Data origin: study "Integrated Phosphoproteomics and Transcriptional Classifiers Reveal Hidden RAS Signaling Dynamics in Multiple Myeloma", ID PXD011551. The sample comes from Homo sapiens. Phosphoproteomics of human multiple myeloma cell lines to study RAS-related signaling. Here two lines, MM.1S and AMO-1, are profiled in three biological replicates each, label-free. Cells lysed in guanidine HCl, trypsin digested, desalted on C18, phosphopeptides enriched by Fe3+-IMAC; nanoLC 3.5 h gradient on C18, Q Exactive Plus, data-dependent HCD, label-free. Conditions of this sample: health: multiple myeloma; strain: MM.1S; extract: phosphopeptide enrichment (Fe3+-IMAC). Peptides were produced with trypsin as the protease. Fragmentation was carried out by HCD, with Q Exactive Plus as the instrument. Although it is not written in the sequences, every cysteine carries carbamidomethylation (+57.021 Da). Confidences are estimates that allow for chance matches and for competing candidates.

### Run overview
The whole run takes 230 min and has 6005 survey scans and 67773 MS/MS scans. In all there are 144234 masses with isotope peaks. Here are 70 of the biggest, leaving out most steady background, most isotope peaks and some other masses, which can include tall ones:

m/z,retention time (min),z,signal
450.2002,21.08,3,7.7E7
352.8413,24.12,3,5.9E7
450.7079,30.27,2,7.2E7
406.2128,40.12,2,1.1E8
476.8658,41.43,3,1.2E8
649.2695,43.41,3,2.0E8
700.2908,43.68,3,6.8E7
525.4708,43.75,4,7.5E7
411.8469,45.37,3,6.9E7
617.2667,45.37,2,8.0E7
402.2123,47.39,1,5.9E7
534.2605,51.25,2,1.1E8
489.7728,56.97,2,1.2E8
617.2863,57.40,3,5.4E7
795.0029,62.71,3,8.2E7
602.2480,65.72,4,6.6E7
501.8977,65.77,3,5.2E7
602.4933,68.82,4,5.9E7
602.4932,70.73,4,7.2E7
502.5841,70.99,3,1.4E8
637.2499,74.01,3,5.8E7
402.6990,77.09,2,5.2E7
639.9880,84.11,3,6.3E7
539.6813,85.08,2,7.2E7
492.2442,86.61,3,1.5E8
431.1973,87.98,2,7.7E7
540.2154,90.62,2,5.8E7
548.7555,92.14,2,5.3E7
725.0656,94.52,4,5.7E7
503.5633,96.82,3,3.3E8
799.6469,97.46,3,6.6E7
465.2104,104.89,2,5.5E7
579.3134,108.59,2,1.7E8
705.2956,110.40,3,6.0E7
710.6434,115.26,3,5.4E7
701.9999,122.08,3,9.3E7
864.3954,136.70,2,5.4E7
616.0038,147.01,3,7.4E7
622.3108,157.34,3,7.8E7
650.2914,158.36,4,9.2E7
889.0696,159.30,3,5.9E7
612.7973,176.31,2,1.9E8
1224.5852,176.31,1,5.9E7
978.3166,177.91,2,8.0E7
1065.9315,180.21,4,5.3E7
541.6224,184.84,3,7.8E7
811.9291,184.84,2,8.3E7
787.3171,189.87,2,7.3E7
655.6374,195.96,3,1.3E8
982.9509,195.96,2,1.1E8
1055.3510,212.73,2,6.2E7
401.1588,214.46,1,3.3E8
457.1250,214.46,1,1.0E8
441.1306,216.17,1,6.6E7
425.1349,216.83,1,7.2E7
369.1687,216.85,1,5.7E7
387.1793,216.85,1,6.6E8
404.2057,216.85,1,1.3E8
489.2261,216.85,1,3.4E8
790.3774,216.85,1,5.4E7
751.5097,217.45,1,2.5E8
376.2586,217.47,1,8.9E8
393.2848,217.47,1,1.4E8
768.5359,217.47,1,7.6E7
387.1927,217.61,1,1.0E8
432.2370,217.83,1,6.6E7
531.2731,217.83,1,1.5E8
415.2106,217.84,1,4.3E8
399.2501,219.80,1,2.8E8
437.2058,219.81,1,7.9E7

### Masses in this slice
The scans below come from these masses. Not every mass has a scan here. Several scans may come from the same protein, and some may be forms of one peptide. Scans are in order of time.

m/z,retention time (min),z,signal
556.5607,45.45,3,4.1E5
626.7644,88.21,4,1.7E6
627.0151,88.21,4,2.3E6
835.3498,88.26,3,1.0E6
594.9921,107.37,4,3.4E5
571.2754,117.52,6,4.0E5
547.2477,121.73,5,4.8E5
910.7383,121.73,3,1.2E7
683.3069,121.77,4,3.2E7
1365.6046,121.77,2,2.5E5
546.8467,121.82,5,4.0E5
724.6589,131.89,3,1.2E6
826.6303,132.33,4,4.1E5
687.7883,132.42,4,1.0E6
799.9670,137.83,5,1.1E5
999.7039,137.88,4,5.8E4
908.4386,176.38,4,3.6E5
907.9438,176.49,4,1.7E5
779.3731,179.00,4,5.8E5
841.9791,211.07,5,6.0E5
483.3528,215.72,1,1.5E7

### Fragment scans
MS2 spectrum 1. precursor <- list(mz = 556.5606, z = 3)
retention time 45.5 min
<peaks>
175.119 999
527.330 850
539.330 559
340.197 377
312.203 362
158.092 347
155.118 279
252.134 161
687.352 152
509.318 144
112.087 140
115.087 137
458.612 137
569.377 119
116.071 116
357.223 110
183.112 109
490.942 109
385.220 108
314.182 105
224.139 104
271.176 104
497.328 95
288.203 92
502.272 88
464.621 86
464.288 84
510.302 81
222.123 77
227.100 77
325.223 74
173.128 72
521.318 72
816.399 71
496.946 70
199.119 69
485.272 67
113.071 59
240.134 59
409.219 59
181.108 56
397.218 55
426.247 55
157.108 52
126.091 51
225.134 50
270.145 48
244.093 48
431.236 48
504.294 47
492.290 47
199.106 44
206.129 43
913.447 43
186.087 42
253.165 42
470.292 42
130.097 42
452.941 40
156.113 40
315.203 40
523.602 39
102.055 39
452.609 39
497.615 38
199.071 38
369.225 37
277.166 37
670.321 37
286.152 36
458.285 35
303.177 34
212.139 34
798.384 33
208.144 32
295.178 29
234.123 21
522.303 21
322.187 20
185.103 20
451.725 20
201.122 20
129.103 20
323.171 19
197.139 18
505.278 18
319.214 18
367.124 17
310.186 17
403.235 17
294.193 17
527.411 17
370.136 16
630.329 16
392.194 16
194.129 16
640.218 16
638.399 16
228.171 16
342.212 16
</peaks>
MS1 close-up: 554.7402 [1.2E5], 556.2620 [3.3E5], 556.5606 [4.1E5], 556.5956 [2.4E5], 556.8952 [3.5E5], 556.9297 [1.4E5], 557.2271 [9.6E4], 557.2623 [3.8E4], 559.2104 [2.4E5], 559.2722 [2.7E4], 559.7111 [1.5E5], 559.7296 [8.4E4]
Candidate sequences:
1. NEGSES(+79.97)APEGQAQQR	0.65
2. NEGS(+79.97)ESAPEGQAQQR	0.30
Same sequence; the site is what is uncertain.
Fragment assignments for the leading candidate:
y1	175.12
y2	303.18
y3	431.24
y4	502.27
y5	630.33
y6	687.35
y7	816.40
y8	913.45
b2	244.09
y1-H2O	157.11
y1-NH3	158.09
y2-NH3	286.15
y6-NH3	670.32
y7-H2O	798.38
b4-H2O	370.14
immonium E	102.06
immonium R-NH3	112.09

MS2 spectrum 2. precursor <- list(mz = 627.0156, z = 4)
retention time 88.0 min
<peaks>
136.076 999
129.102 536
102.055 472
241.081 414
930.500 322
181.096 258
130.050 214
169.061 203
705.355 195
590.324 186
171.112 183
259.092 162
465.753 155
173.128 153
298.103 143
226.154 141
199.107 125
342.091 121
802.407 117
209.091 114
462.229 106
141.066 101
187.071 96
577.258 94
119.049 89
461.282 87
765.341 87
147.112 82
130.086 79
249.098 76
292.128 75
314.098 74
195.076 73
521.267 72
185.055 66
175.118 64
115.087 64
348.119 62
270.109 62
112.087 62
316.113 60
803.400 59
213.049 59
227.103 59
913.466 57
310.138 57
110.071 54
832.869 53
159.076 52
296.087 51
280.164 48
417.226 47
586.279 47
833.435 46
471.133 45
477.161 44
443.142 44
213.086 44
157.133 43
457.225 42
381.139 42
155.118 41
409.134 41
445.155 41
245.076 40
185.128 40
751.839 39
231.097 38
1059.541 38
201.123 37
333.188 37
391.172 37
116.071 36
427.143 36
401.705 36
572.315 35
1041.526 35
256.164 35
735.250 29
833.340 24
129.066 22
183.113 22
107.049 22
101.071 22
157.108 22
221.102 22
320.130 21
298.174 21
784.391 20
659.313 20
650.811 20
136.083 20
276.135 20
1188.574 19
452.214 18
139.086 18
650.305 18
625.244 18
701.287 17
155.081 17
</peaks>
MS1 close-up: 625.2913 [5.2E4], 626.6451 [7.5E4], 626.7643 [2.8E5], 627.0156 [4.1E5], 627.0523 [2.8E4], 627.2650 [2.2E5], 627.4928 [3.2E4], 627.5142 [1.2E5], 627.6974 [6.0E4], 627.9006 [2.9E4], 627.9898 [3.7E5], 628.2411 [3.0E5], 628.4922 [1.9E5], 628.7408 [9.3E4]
Candidate sequences:
1. EGEEPTVYS(+79.97)DEEEPKDESARK with an M+1 precursor	0.75
2. EGEEPTVY(+79.97)SDEEEPKDESARK with an M+1 precursor	0.15
3. EGEEPT(+79.97)VYSDEEEPKDESARK with an M+1 precursor	0.05
Same sequence; the site is what is uncertain.
Fragment assignments for the leading candidate:
y1	147.11
y4	461.28
y5	590.32
y6	705.36
y7	833.44
y7 2+	417.23
y8	930.50
y8 2+	465.75
y9	1059.54
y10	1188.57
y11 2+	659.31
b2	187.07
b3	316.11
b4	445.16
y1-H2O	129.10
y1-NH3	130.09
y5-H2O	572.32
y8-NH3	913.47
y9-H2O	1041.53
y9-H2O 2+	521.27
y10-NH3 2+	586.28
y11-H2O 2+	650.31
y11-NH3 2+	650.81
y14-H3PO4 2+	832.87
b2-H2O	169.06
b3-H2O	298.10
b4-H2O	427.14
b6-H2O	625.24
a1	102.06
a2	159.08
int. PT-CO	171.11
int. TV-CO	173.13
int. PT-H2O	181.10
int. TV-H2O	183.11
int. PT	199.11
int. TV	201.12
int. EP-H2O	209.09
int. PK	226.15
int. EP	227.10
int. EE-CO	231.10
int. EE-H2O	241.08
int. DE	245.08
int. EE	259.09
int. PTV-H2O	280.16
int. PTV	298.17
immonium R-NH3	112.09
immonium Y	136.08

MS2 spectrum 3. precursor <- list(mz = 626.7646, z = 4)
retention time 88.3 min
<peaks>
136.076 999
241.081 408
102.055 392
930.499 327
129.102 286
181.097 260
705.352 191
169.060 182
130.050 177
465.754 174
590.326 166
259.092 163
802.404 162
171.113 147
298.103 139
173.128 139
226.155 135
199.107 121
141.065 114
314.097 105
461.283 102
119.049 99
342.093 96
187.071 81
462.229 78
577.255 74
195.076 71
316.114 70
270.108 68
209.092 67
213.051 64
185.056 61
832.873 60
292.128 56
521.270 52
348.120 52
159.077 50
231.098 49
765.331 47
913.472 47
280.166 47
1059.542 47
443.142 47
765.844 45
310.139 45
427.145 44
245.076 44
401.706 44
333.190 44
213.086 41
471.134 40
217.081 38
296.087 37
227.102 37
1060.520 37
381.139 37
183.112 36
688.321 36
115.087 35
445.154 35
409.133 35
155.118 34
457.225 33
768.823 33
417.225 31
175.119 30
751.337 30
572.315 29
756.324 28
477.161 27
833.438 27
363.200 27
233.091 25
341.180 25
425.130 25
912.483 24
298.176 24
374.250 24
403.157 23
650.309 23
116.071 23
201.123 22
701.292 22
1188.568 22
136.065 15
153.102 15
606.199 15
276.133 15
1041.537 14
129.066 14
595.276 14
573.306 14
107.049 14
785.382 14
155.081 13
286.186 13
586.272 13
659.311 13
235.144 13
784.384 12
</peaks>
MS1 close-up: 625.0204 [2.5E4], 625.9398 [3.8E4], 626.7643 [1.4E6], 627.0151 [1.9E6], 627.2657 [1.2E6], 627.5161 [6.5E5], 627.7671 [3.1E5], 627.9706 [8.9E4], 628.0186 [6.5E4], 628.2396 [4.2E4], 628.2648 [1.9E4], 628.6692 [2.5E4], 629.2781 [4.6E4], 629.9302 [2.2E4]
Candidate sequences:
1. EGEEPTVYS(+79.97)DEEEPKDESARK	0.95
Fragment assignments:
y3	374.25
y4	461.28
y5	590.33
y6	705.35
y7	833.44
y7 2+	417.23
y8	930.50
y8 2+	465.75
y9	1059.54
y11 2+	659.31
b2	187.07
b3	316.11
b4	445.15
y1-H2O	129.10
y2-NH3	286.19
y5-H2O	572.32
y5-NH3	573.31
y6-NH3	688.32
y8-H2O	912.48
y8-NH3	913.47
y9-H2O	1041.54
y9-H2O 2+	521.27
y11-H2O 2+	650.31
y13-H3PO4 2+	751.34
y14-H3PO4 2+	832.87
b2-H2O	169.06
b3-H2O	298.10
b4-H2O	427.15
a1	102.06
a2	159.08
int. PT-CO	171.11
int. TV-CO	173.13
int. PT-H2O	181.10
int. TV-H2O	183.11
int. PT	199.11
int. TV	201.12
int. EP-H2O	209.09
int. ES	217.08
int. PK	226.16
int. EP	227.10
int. EE-CO	231.10
int. EE-H2O	241.08
int. DE	245.08
int. EE	259.09
int. PTV-H2O	280.17
int. PTV	298.18
int. PKD	341.18
immonium Y	136.08

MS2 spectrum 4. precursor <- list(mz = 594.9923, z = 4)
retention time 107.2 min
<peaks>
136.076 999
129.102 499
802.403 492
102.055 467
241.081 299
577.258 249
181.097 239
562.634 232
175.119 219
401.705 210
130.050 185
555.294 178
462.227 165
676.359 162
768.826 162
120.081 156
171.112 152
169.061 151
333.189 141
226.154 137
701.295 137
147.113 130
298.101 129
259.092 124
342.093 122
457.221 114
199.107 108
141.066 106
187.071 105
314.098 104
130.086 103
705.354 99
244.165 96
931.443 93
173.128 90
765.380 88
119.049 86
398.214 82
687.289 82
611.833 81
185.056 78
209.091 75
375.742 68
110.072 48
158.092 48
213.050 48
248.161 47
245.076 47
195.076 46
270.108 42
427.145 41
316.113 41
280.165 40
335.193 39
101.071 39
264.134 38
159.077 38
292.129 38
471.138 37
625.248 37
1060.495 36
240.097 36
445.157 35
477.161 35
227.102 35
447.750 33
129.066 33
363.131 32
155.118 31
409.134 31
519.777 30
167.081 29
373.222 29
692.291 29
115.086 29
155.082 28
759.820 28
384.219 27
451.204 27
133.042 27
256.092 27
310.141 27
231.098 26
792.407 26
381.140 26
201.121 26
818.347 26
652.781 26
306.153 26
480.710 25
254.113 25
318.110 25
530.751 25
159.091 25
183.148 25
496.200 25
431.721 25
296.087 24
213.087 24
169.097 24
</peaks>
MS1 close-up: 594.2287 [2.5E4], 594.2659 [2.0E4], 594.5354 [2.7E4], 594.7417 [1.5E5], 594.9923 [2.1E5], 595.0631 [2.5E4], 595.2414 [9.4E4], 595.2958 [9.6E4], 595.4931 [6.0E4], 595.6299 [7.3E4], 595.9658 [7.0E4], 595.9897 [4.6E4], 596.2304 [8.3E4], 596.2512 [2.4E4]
Candidate sequences:
1. EGEEPTVYS(+79.97)DEEEPKDESAR with an M+1 precursor	0.98
Fragment assignments:
y1	175.12
y3	333.19
y4	462.23
y5	577.26
y6	705.35
y7	802.40
y7 2+	401.71
y8	931.44
y9	1060.50
y9 2+	530.75
y11 2+	652.78
b2	187.07
b3	316.11
b4	445.16
y1-NH3	158.09
y8-H2O 2+	457.22
y12-H3PO4 2+	687.29
y13-H3PO4 2+	768.83
y14-H3PO4 2+	818.35
b2-H2O	169.06
b3-H2O	298.10
b4-H2O	427.15
b6-H2O	625.25
a1	102.06
a2	159.08
int. PT-CO	171.11
int. TV-CO	173.13
int. PT-H2O	181.10
int. PT	199.11
int. TV	201.12
int. EP-H2O	209.09
int. PK	226.15
int. EP	227.10
int. EE-CO	231.10
int. EE-H2O	241.08
int. DE	245.08
int. EE	259.09
immonium Y	136.08

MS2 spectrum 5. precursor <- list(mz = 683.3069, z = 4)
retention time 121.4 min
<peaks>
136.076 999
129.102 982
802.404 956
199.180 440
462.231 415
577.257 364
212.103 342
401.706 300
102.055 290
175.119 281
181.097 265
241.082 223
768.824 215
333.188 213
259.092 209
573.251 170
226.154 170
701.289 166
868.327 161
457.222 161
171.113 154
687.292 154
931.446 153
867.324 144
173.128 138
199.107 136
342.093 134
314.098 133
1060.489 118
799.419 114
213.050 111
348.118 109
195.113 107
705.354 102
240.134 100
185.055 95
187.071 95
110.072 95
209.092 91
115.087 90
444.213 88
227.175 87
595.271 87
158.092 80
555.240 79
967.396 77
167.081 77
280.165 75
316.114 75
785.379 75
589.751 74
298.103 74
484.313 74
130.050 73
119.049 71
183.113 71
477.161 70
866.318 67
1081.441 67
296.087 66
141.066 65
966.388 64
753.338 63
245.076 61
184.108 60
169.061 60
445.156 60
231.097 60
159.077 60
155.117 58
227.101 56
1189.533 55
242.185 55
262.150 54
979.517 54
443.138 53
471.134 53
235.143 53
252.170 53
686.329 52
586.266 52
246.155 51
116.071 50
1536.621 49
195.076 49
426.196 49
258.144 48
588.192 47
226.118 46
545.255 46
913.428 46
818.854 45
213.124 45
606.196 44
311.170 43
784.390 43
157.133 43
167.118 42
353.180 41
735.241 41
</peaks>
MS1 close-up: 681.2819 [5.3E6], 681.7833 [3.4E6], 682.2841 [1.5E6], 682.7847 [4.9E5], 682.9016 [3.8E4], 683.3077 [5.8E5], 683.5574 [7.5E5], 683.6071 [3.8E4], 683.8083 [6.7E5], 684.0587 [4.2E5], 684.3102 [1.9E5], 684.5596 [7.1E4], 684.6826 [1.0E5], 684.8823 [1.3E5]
Candidate sequences:
1. LLKEGEEPTVYS(+79.97)DEEEPKDESAR	0.99
Fragment assignments:
y1	175.12
y2	246.16
y3	333.19
y4	462.23
y5	577.26
y6	705.35
y6 2+	353.18
y7	802.40
y7 2+	401.71
y8	931.45
y9	1060.49
y10	1189.53
y10 2+	595.27
b2	227.18
b4	484.31
b7	799.42
y1-NH3	158.09
y7-H2O	784.39
y7-NH3	785.38
y8-H2O	913.43
y8-H2O 2+	457.22
y10-H2O 2+	586.27
y12-H3PO4 2+	687.29
y13-H3PO4 2+	768.82
b9-H2O	979.52
a2	199.18
int. SA-H2O	141.07
int. SA	159.08
int. EG-H2O	169.06
int. PT-CO	171.11
int. PT-H2O	181.10
int. EG	187.07
int. PT	199.11
int. EP-H2O	209.09
int. PK	226.15
int. EP	227.10
int. EE-CO	231.10
int. KE-H2O	240.13
int. EE-H2O	241.08
int. LK	242.19
int. DE	245.08
int. KE	258.14
int. EE	259.09
int. EGE-H2O	298.10
int. EGE	316.11
int. EGEE	445.16
immonium E	102.06
immonium Y	136.08

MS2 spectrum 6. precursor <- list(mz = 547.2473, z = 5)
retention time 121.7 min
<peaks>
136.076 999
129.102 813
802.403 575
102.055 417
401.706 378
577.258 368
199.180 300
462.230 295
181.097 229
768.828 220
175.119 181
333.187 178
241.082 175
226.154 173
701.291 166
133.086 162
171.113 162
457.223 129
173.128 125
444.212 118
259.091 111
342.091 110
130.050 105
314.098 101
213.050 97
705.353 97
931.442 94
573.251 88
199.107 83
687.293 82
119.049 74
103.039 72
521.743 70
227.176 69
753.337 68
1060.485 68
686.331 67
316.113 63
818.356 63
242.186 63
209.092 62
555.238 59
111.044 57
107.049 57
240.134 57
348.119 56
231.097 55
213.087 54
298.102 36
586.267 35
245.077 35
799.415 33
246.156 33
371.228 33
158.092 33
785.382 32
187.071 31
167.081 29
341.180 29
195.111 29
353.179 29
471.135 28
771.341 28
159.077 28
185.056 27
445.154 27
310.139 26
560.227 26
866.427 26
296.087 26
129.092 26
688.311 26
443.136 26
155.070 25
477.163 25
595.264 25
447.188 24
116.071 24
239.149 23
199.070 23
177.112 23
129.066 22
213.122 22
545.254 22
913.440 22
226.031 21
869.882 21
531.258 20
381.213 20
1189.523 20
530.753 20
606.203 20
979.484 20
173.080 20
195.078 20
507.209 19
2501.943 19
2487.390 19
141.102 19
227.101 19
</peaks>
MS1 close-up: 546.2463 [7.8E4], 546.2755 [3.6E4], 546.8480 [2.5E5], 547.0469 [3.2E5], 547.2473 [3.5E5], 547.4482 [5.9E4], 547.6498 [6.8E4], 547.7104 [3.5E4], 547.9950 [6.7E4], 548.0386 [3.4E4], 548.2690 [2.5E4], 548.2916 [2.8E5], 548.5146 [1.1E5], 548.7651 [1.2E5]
Candidate sequences:
1. LLKEGEEPTVYS(+79.97)DEEEPKDESAR with an M+2 precursor	0.99
Fragment assignments:
y1	175.12
y2	246.16
y3	333.19
y4	462.23
y5	577.26
y6	705.35
y6 2+	353.18
y7	802.40
y7 2+	401.71
y8	931.44
y9	1060.49
y9 2+	530.75
y10	1189.52
y10 2+	595.26
b2	227.18
b7	799.42
b13 2+	771.34
y1-NH3	158.09
y4-H2O	444.21
y5-NH3	560.23
y7-NH3	785.38
y8-H2O	913.44
y8-H2O 2+	457.22
y9-H2O 2+	521.74
y10-H2O 2+	586.27
y12-H3PO4 2+	687.29
y13-H3PO4 2+	768.83
y14-H3PO4 2+	818.36
a2	199.18
int. SA	159.08
int. PT-CO	171.11
int. PT-H2O	181.10
int. EG	187.07
int. PT	199.11
int. EP-H2O	209.09
int. PK	226.15
int. EP	227.10
int. EE-CO	231.10
int. EE-H2O	241.08
int. LK	242.19
int. DE	245.08
int. EE	259.09
int. EGE-H2O	298.10
int. EGE	316.11
int. PKD	341.18
int. LKE	371.23
int. EGEE	445.15
immonium E	102.06
immonium Y	136.08
y9 2+ isotope	531.26

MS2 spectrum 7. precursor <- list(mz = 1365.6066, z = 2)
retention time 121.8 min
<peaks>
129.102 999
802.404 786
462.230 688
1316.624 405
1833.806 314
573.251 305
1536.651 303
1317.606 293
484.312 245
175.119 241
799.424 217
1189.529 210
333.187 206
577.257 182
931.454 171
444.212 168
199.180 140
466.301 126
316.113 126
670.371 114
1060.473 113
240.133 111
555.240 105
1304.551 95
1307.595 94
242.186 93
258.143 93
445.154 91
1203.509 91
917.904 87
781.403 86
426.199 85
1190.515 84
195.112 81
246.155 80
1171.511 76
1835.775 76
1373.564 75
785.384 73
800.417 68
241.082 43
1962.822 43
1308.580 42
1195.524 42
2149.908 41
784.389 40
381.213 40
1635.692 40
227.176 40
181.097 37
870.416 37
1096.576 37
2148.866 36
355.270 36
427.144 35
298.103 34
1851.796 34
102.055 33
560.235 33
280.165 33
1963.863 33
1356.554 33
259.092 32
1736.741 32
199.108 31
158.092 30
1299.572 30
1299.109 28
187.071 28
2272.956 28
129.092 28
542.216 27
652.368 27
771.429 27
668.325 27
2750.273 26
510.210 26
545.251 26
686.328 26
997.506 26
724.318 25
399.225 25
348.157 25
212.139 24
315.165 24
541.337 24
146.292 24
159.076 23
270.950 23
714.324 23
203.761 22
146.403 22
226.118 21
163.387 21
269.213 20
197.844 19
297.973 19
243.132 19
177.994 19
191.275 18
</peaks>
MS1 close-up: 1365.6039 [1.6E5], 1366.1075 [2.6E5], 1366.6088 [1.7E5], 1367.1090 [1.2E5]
Same neutral mass as scan 5, at another charge and at about the same time. Recurring here: scan 5's y2, y3, y4, y5, y7, y8, y9 and y10.
Candidate sequences:
1. LLKEGEEPTVYS(+79.97)DEEEPKDESAR	0.99
Fragment assignments:
y1	175.12
y2	246.16
y3	333.19
y4	462.23
y5	577.26
y7	802.40
y8	931.45
y9	1060.47
y10	1189.53
y11	1304.55
b2	227.18
b3	355.27
b4	484.31
b5	541.34
b6	670.37
b7	799.42
b9	997.51
b10	1096.58
y1-NH3	158.09
y4-H2O	444.21
y5-NH3	560.24
y7-H2O	784.39
y7-NH3	785.38
y10-H2O	1171.51
y12-H3PO4	1373.56
y13-H3PO4	1536.65
y14-H3PO4	1635.69
y15-H3PO4	1736.74
y16-H3PO4	1833.81
y17-H3PO4	1962.82
y21-H3PO4 2+	1203.51
b4-H2O	466.30
b6-H2O	652.37
b7-H2O	781.40
b20-H2O 2+	1190.52
a2	199.18
a7	771.43
parent-H3PO4 2+	1316.62
int. SA	159.08
int. PT-H2O	181.10
int. EG	187.07
int. PT	199.11
int. KE-H2O	240.13
int. EE-H2O	241.08
int. LK	242.19
int. KE	258.14
int. EE	259.09
int. EGE-H2O	298.10
int. KEG	315.17
int. EGE	316.11
int. EGEE	445.15
immonium E	102.06

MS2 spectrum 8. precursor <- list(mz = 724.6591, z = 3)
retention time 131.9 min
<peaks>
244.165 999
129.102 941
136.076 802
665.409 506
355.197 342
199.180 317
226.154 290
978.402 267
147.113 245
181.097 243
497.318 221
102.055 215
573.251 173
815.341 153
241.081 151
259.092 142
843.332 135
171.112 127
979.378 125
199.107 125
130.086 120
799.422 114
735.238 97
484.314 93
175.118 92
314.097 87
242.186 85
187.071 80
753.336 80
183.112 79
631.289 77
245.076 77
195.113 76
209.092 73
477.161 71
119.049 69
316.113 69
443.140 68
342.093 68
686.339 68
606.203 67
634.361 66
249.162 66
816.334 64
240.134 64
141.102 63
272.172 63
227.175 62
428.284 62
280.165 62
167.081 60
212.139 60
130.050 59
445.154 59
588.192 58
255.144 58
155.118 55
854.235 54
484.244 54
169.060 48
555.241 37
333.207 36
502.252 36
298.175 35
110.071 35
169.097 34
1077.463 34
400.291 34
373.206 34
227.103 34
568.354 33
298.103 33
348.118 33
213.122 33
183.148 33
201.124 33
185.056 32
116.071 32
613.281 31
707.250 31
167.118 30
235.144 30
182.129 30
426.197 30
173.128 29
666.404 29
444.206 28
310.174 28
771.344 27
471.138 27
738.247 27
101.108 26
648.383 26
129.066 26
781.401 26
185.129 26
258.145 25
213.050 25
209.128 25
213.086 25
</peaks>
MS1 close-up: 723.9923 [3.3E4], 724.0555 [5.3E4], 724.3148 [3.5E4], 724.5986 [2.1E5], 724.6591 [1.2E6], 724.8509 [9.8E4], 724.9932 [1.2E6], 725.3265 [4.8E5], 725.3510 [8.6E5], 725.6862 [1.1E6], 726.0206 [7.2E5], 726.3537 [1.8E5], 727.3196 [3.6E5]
Compared with scan 5, this peptide measures about 558.24 Da lighter. Recurring here: that scan's b2, b4 and b7. Moved by the same mass: that scan's y6 to 147.11 (y1 here), y7 to 244.17 (y2 here), y8 to 373.21 (y3 here), y9 to 502.25 (y4 here), y10 to 631.29 (y5 here).
Candidate sequences:
1. LLKEGEEPTVYS(+79.97)DEEEPK	0.98
Fragment assignments:
y1	147.11
y2	244.17
y3	373.21
y4	502.25
y5	631.29
y13 2+	816.33
b2	227.18
b4	484.31
b7	799.42
b13 2+	771.34
y1-H2O	129.10
y1-NH3	130.09
y2-H2O	226.15
y3-H2O	355.20
y4-H2O	484.24
y5-H2O	613.28
y7-H3PO4	815.34
y8-H3PO4	978.40
y9-H3PO4	1077.46
b7-H2O	781.40
a2	199.18
int. PTV-H2O	280.17
int. EGE-H2O	298.10
int. PTV	298.18
int. EGE	316.11
int. KEGE	444.21
int. EGEE	445.15
immonium K	101.11
immonium E	102.06
immonium Y	136.08

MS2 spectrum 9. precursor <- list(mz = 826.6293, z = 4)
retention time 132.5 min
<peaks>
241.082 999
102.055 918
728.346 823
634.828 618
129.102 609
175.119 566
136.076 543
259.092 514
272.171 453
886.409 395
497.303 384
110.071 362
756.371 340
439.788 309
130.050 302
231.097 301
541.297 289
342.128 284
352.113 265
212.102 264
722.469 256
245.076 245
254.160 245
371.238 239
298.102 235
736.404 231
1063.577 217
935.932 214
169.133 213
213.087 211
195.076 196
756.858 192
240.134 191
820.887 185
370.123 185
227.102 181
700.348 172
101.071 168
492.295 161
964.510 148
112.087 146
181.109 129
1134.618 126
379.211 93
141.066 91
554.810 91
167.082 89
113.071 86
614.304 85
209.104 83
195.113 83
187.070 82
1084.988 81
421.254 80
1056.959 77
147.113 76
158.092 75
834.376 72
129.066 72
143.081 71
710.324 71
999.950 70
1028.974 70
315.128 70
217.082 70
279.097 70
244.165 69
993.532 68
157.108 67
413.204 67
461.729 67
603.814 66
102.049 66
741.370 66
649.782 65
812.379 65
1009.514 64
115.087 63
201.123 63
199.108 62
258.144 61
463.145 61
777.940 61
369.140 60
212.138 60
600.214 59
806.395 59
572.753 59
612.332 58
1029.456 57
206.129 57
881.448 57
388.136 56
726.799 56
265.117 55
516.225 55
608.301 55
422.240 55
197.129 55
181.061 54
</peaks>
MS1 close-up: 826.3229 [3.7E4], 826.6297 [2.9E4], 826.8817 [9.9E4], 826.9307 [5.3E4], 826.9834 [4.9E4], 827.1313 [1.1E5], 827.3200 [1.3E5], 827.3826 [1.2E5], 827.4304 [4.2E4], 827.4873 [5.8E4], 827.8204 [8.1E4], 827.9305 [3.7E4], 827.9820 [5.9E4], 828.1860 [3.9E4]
Candidate sequences:
1. RPQYS(+79.97)NPPVQGEVMEGADNQGAGEQGRPVR	0.90
Fragment assignments:
y1	175.12
y3	371.24
y12 2+	634.83
y15 2+	756.37
y16 2+	820.89
y17 2+	886.41
y18 2+	935.93
y20 2+	1028.97
b2	254.16
y1-H2O	157.11
y1-NH3	158.09
y8-NH3	881.45
y10-NH3	1009.51
y16-NH3 2+	812.38
b5-H3PO4	614.30
b6-H3PO4	728.35
b7-H3PO4 2+	413.20
b8-H3PO4 2+	461.73
int. QGE	315.13
int. PPVQ	422.24
int. PPVQGE	608.30
immonium Q	101.07
immonium E	102.06
immonium R-NH3	112.09
immonium Y	136.08

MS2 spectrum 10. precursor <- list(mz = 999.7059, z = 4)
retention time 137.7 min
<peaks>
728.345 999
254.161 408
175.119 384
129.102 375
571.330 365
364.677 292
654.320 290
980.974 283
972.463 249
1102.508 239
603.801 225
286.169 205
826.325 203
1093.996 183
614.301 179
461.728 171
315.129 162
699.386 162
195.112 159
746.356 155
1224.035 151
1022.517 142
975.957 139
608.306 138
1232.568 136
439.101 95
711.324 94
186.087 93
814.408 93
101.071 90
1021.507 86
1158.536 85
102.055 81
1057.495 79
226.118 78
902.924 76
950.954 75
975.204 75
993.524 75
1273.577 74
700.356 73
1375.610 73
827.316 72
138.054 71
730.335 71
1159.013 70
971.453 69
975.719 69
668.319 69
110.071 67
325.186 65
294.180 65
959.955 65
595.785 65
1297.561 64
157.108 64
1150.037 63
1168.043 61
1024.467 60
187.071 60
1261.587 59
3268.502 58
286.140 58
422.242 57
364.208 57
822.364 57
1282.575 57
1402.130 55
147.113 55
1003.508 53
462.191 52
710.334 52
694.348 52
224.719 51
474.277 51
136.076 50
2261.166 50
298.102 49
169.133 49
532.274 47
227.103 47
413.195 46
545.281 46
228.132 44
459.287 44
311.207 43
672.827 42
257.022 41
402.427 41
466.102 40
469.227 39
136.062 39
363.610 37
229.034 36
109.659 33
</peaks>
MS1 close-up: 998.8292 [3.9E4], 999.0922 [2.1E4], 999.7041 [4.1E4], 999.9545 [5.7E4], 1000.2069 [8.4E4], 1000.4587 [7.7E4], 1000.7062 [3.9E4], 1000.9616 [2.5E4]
Against scan 9, this peptide measures about 692.31 Da heavier. Recurring here: scan 9's b2 and y1. Shifted by that mass, divided by the ion's charge: that scan's y12 2+ to 980.97 (y17 2+ here), y15 2+ to 1102.51 (y20 2+ here), y17 2+ to 1232.57 (y22 2+ here).
Candidate sequences:
1. RPQYS(+79.97)NPPVQGEVMEGADNQGAGEQGRPVRQNMYR	0.90
Fragment assignments:
y1	175.12
y3	469.23
y5	711.32
y8 2+	532.27
y17 2+	980.97
y17 3+	654.32
y20 2+	1102.51
y22 2+	1232.57
y29 3+	1057.50
b2	254.16
b4	545.28
b6	826.33
b7 2+	462.19
y1-H2O	157.11
y11-NH3 2+	694.35
y17-NH3 2+	972.46
y20-NH3 2+	1094.00
y21-NH3 2+	1158.54
y22-NH3 2+	1224.04
y23-NH3 2+	1273.58
b3-H2O	364.21
b5-H3PO4	614.30
b6-H3PO4	728.35
b6-H3PO4 2+	364.68
b8-H3PO4 2+	461.73
b9-H3PO4	1021.51
b11-H3PO4 2+	603.80
b12-H3PO4 2+	668.32
b30-NH3	3268.50
parent-H3PO4 4+	975.20
int. QG	186.09
int. GE	187.07
int. PP	195.11
int. PQ	226.12
int. VQ	228.13
int. GEV	286.14
int. PPV	294.18
int. QGE	315.13
int. PVQ	325.19
int. PPVQGE	608.31
immonium Q	101.07
immonium E	102.06
immonium Y	136.08

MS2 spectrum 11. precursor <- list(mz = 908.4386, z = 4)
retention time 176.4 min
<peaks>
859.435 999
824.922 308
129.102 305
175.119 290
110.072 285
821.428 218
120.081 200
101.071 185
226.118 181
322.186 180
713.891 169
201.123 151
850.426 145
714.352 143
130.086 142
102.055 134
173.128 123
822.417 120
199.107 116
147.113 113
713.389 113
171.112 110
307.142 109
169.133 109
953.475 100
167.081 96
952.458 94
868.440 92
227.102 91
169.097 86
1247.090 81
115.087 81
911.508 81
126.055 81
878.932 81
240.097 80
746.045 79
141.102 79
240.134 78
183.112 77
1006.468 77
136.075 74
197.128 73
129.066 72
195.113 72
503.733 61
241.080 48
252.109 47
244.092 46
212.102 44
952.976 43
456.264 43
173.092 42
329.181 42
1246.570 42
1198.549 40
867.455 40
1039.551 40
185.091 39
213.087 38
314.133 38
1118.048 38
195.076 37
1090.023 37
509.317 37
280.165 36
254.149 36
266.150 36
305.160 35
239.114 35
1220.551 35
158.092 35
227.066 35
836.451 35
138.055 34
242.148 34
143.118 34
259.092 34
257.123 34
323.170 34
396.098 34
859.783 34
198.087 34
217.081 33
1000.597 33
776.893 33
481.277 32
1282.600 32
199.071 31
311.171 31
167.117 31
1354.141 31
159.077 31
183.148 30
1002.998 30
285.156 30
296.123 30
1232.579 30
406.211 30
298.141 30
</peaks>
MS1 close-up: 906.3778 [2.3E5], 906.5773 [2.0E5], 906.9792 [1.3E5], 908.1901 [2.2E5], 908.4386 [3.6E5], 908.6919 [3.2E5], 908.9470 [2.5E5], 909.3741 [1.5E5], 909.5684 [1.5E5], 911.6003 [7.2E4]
Candidate sequences:
1. TGLS(+79.97)RSLQTLPTDSSTFDTDTFCPPRPKPVAR with an M+2 precursor	0.40
2. TGLSRS(+79.97)LQTLPTDSSTFDTDTFCPPRPKPVAR with an M+2 precursor	0.35
3. TGLS(+79.97)RSLQ(+0.98)TLPTDSSTFDTDTFCPPRPKPVAR with an M+1 precursor	0.05
Fragment assignments for the leading candidate:
y1	175.12
y9 2+	509.32
y12 2+	713.39
y14 2+	821.43
y15 2+	878.93
y17 2+	1003.00
y19 2+	1090.02
b2	159.08
y1-NH3	158.09
y9-NH3	1000.60
b3-H2O	254.15
b9-H2O	1006.47
b9-H2O 2+	503.73
immonium Q	101.07
immonium F	120.08
y12 2+ isotope	713.89

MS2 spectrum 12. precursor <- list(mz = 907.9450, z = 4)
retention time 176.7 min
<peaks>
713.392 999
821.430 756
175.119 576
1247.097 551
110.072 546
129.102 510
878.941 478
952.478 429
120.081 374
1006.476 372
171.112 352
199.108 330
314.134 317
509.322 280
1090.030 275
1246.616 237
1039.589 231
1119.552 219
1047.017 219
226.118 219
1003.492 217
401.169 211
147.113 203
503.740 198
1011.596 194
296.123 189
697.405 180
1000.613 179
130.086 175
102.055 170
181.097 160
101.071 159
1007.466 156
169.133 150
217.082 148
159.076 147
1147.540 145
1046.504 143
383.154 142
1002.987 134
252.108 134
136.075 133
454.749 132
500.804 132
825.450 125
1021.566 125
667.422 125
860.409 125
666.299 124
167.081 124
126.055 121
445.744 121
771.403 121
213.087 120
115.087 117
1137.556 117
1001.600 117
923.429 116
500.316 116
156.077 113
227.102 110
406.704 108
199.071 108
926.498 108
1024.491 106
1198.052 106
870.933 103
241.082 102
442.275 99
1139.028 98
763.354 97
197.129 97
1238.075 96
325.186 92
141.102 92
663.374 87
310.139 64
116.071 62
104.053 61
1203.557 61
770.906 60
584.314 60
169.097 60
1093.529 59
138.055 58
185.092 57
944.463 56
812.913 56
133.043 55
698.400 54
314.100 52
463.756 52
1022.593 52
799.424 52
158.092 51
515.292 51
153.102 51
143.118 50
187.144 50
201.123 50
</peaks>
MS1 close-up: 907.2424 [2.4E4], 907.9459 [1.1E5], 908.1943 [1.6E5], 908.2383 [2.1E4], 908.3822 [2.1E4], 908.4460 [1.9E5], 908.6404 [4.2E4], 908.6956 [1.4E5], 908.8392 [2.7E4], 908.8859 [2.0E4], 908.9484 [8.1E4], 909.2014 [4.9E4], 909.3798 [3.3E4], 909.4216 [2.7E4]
Candidate sequences:
1. TGLSRS(+79.97)LQTLPTDSSTFDTDTFCPPRPKPVAR	0.90
2. TGLS(+79.97)RSLQTLPTDSSTFDTDTFCPPRPKPVAR	0.10
Same sequence; the site is what is uncertain.
Fragment assignments for the leading candidate:
y1	175.12
y4	442.28
y6	667.42
y9 2+	509.32
y12 2+	713.39
y13 2+	770.91
y14 2+	821.43
y15 2+	878.94
y16 2+	952.48
y17 2+	1002.99
y18 2+	1046.50
y19 2+	1090.03
y20 2+	1147.54
y21 2+	1198.05
y22 2+	1246.62
b2	159.08
b5	515.29
b8	923.43
b9	1024.49
b10	1137.56
y1-NH3	158.09
y9-NH3	1000.61
y9-NH3 2+	500.80
y14-NH3 2+	812.91
y20-NH3 2+	1139.03
y22-NH3 2+	1238.08
b6-H3PO4	584.31
b7-H3PO4	697.41
b8-H3PO4	825.45
b9-H3PO4	926.50
b9-H2O	1006.48
b9-NH3	1007.47
b9-H3PO4 2+	463.76
b9-H2O 2+	503.74
b10-H3PO4	1039.59
b10-H2O	1119.55
int. GL-CO	143.12
int. PV-CO	169.13
int. GL	171.11
int. PT-H2O	181.10
int. PV	197.13
int. TD-H2O	199.07
int. PT	199.11
int. LS	201.12
int. TD	217.08
int. PTD-H2O	296.12
int. PTD	314.13
immonium Q	101.07
immonium F	120.08
immonium C(cam)	133.04
y17 2+ isotope	1003.49

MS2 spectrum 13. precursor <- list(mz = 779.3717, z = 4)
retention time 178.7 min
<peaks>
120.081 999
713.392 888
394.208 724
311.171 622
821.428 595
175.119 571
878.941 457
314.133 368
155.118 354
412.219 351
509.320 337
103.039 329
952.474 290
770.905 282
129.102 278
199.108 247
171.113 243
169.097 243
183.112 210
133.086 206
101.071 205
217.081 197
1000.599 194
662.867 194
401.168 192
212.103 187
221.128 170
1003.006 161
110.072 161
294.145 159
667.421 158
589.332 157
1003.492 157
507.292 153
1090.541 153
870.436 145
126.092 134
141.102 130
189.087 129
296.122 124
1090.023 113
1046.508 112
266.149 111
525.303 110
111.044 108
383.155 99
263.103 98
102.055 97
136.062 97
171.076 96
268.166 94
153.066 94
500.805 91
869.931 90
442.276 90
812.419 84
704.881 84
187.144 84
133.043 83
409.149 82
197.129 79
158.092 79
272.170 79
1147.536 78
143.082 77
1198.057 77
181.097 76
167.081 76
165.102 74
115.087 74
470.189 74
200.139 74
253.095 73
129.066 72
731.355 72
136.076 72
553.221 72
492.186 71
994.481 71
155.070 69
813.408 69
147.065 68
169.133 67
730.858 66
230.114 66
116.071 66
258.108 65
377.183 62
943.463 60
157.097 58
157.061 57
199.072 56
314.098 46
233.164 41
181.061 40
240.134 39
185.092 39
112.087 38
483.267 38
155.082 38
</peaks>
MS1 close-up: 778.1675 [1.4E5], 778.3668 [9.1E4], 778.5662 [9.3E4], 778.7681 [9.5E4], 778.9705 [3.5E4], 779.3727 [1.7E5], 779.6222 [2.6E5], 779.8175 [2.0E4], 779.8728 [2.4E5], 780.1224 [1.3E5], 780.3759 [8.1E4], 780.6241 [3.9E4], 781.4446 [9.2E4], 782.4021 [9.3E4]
Relative to scan 12, this peptide measures about 514.29 Da lighter. Shared peaks include that scan's y14 2+, y15 2+, y16 2+, y17 2+, y18 2+, y19 2+, y20 2+ and y21 2+.
Candidate sequences:
1. S(+79.97)LQTLPTDSSTFDTDTFCPPRPKPVAR	0.99
Fragment assignments:
y1	175.12
y4	442.28
y6	667.42
y9 2+	509.32
y10 2+	589.33
y11 2+	662.87
y12 2+	713.39
y13 2+	770.91
y14 2+	821.43
y15 2+	878.94
y16 2+	952.47
y17 2+	1003.01
y18 2+	1046.51
y19 2+	1090.02
y20 2+	1147.54
y21 2+	1198.06
b3	409.15
y1-NH3	158.09
y9-NH3	1000.60
y9-NH3 2+	500.81
y12-NH3 2+	704.88
y14-H2O 2+	812.42
y15-H2O 2+	869.93
y15-NH3 2+	870.44
y16-H2O 2+	943.46
y17-NH3 2+	994.48
b2-H3PO4	183.11
b3-H3PO4	311.17
b4-H3PO4	412.22
b4-H2O	492.19
b5-H3PO4	525.30
a2	253.10
int. PV-CO	169.13
int. ST-H2O	171.08
int. VA	171.11
int. PT-H2O	181.10
int. ST	189.09
int. PV	197.13
int. TD-H2O	199.07
int. PT	199.11
int. QT-H2O	212.10
int. TD	217.08
int. QT	230.11
int. FD	263.10
int. PVA	268.17
int. PTD-H2O	296.12
int. PTD	314.13
int. PTDS	401.17
immonium Q	101.07
immonium R-NH3	112.09
immonium F	120.08
immonium C(cam)	133.04

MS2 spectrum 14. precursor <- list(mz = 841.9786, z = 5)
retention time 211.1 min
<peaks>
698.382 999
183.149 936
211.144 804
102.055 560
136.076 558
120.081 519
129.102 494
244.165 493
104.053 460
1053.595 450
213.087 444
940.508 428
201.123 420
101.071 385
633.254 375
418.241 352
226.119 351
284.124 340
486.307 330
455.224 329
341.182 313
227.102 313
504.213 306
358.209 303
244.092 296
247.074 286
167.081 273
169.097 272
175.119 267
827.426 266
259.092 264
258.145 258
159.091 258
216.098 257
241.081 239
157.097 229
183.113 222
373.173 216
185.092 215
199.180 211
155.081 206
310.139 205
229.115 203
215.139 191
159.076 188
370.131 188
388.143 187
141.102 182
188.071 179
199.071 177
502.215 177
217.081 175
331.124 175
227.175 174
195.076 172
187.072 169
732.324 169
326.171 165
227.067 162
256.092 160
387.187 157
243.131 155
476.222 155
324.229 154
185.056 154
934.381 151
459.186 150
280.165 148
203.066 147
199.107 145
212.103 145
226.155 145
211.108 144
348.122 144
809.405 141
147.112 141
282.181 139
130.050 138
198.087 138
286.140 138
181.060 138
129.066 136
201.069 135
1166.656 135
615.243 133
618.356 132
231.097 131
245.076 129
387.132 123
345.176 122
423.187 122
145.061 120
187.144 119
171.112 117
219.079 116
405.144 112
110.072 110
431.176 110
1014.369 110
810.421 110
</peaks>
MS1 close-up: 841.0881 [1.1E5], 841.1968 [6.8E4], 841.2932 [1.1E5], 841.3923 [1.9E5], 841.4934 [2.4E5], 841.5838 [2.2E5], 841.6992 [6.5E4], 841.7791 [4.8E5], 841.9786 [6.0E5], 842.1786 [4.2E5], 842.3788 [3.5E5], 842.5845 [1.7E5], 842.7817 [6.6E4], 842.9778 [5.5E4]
Candidate sequences:
1. MDTGVEVSDIGS(+79.97)QDAPIILS(+79.97)DSEEEEMIILEPDKNPK with an M+2 precursor	0.40
2. MDTGVEVSDIGS(+79.97)QDAPIILSDS(+79.97)EEEEMIILEPDKNPK with an M+2 precursor	0.20
3. MDTGVEVSDIGSQDAPIILS(+79.97)DS(+79.97)EEEEMIILEPDKNPK with an M+2 precursor	0.20
Same sequence; the site is what is uncertain.
Fragment assignments for the leading candidate:
y1	147.11
y2	244.17
y3	358.21
y4	486.31
y6	698.38
y7	827.43
y8	940.51
y9	1053.60
b2	247.07
b3	348.12
b4	405.14
b5	504.21
b6	633.25
b7	732.32
b9	934.38
y1-H2O	129.10
y2-H2O	226.16
y3-NH3	341.18
b4-H2O	387.13
b6-H2O	615.24
a2	219.08
int. TGV	258.15
int. API	282.18
int. DAP	284.12
int. GVE	286.14
int. PII	324.23
int. DTGV	373.17
int. TGVE	387.19
int. EVSD	431.18
int. PDKN	455.22
immonium Q	101.07
immonium E	102.06
immonium M	104.05

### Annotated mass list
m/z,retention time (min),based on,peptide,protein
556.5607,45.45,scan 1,NEGSES(+79.97)APEGQAQQR (site uncertain),YBX1
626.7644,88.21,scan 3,EGEEPTVYS(+79.97)DEEEPKDESARK,PGRMC1
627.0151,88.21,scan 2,EGEEPTVYS(+79.97)DEEEPKDESARK with an M+1 precursor (site uncertain),PGRMC1
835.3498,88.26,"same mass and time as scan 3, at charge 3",EGEEPTVYS(+79.97)DEEEPKDESARK,PGRMC1
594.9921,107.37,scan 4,EGEEPTVYS(+79.97)DEEEPKDESAR with an M+1 precursor,PGRMC1
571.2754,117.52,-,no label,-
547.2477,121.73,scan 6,LLKEGEEPTVYS(+79.97)DEEEPKDESAR with an M+2 precursor,PGRMC1
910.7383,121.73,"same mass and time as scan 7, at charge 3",LLKEGEEPTVYS(+79.97)DEEEPKDESAR,PGRMC1
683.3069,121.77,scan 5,LLKEGEEPTVYS(+79.97)DEEEPKDESAR,PGRMC1
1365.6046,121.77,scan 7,LLKEGEEPTVYS(+79.97)DEEEPKDESAR,PGRMC1
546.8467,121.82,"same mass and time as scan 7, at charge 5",LLKEGEEPTVYS(+79.97)DEEEPKDESAR,PGRMC1
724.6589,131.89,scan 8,LLKEGEEPTVYS(+79.97)DEEEPK,PGRMC1
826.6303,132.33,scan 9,RPQYS(+79.97)NPPVQGEVMEGADNQGAGEQGRPVR,YBX1
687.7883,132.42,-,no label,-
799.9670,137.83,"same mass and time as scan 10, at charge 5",RPQYS(+79.97)NPPVQGEVMEGADNQGAGEQGRPVRQNMYR,YBX1
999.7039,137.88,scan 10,RPQYS(+79.97)NPPVQGEVMEGADNQGAGEQGRPVRQNMYR,YBX1
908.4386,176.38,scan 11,TGLS(+79.97)RSLQTLPTDSSTFDTDTFCPPRPKPVAR with an M+2 precursor (only a guess),"MIEF1, if the peptide is right"
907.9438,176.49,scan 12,TGLSRS(+79.97)LQTLPTDSSTFDTDTFCPPRPKPVAR (site uncertain),MIEF1
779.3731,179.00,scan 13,S(+79.97)LQTLPTDSSTFDTDTFCPPRPKPVAR,MIEF1
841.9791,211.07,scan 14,MDTGVEVSDIGS(+79.97)QDAPIILS(+79.97)DSEEEEMIILEPDKNPK with an M+2 precursor (site uncertain),EXOSC9
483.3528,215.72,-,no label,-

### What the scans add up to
- Scans 1, 9 and 10: 3 peptides of Y-box-binding protein 1 (YBX1, P67809). These scans cover residues 171-185 and 205-239 of its 324 residues.
- Scans 2, 3, 4, 5, 6, 7 and 8: 4 peptides of Membrane-associated progesterone receptor component 1 (PGRMC1, O00264). These scans cover residues 170-193 of its 195 residues.
- Scans 12 and 13: 2 peptides of Mitochondrial dynamics protein MIEF1 (MIEF1, Q9NQG6). These scans cover residues 89-120 of its 463 residues. Scan 11 may belong here too.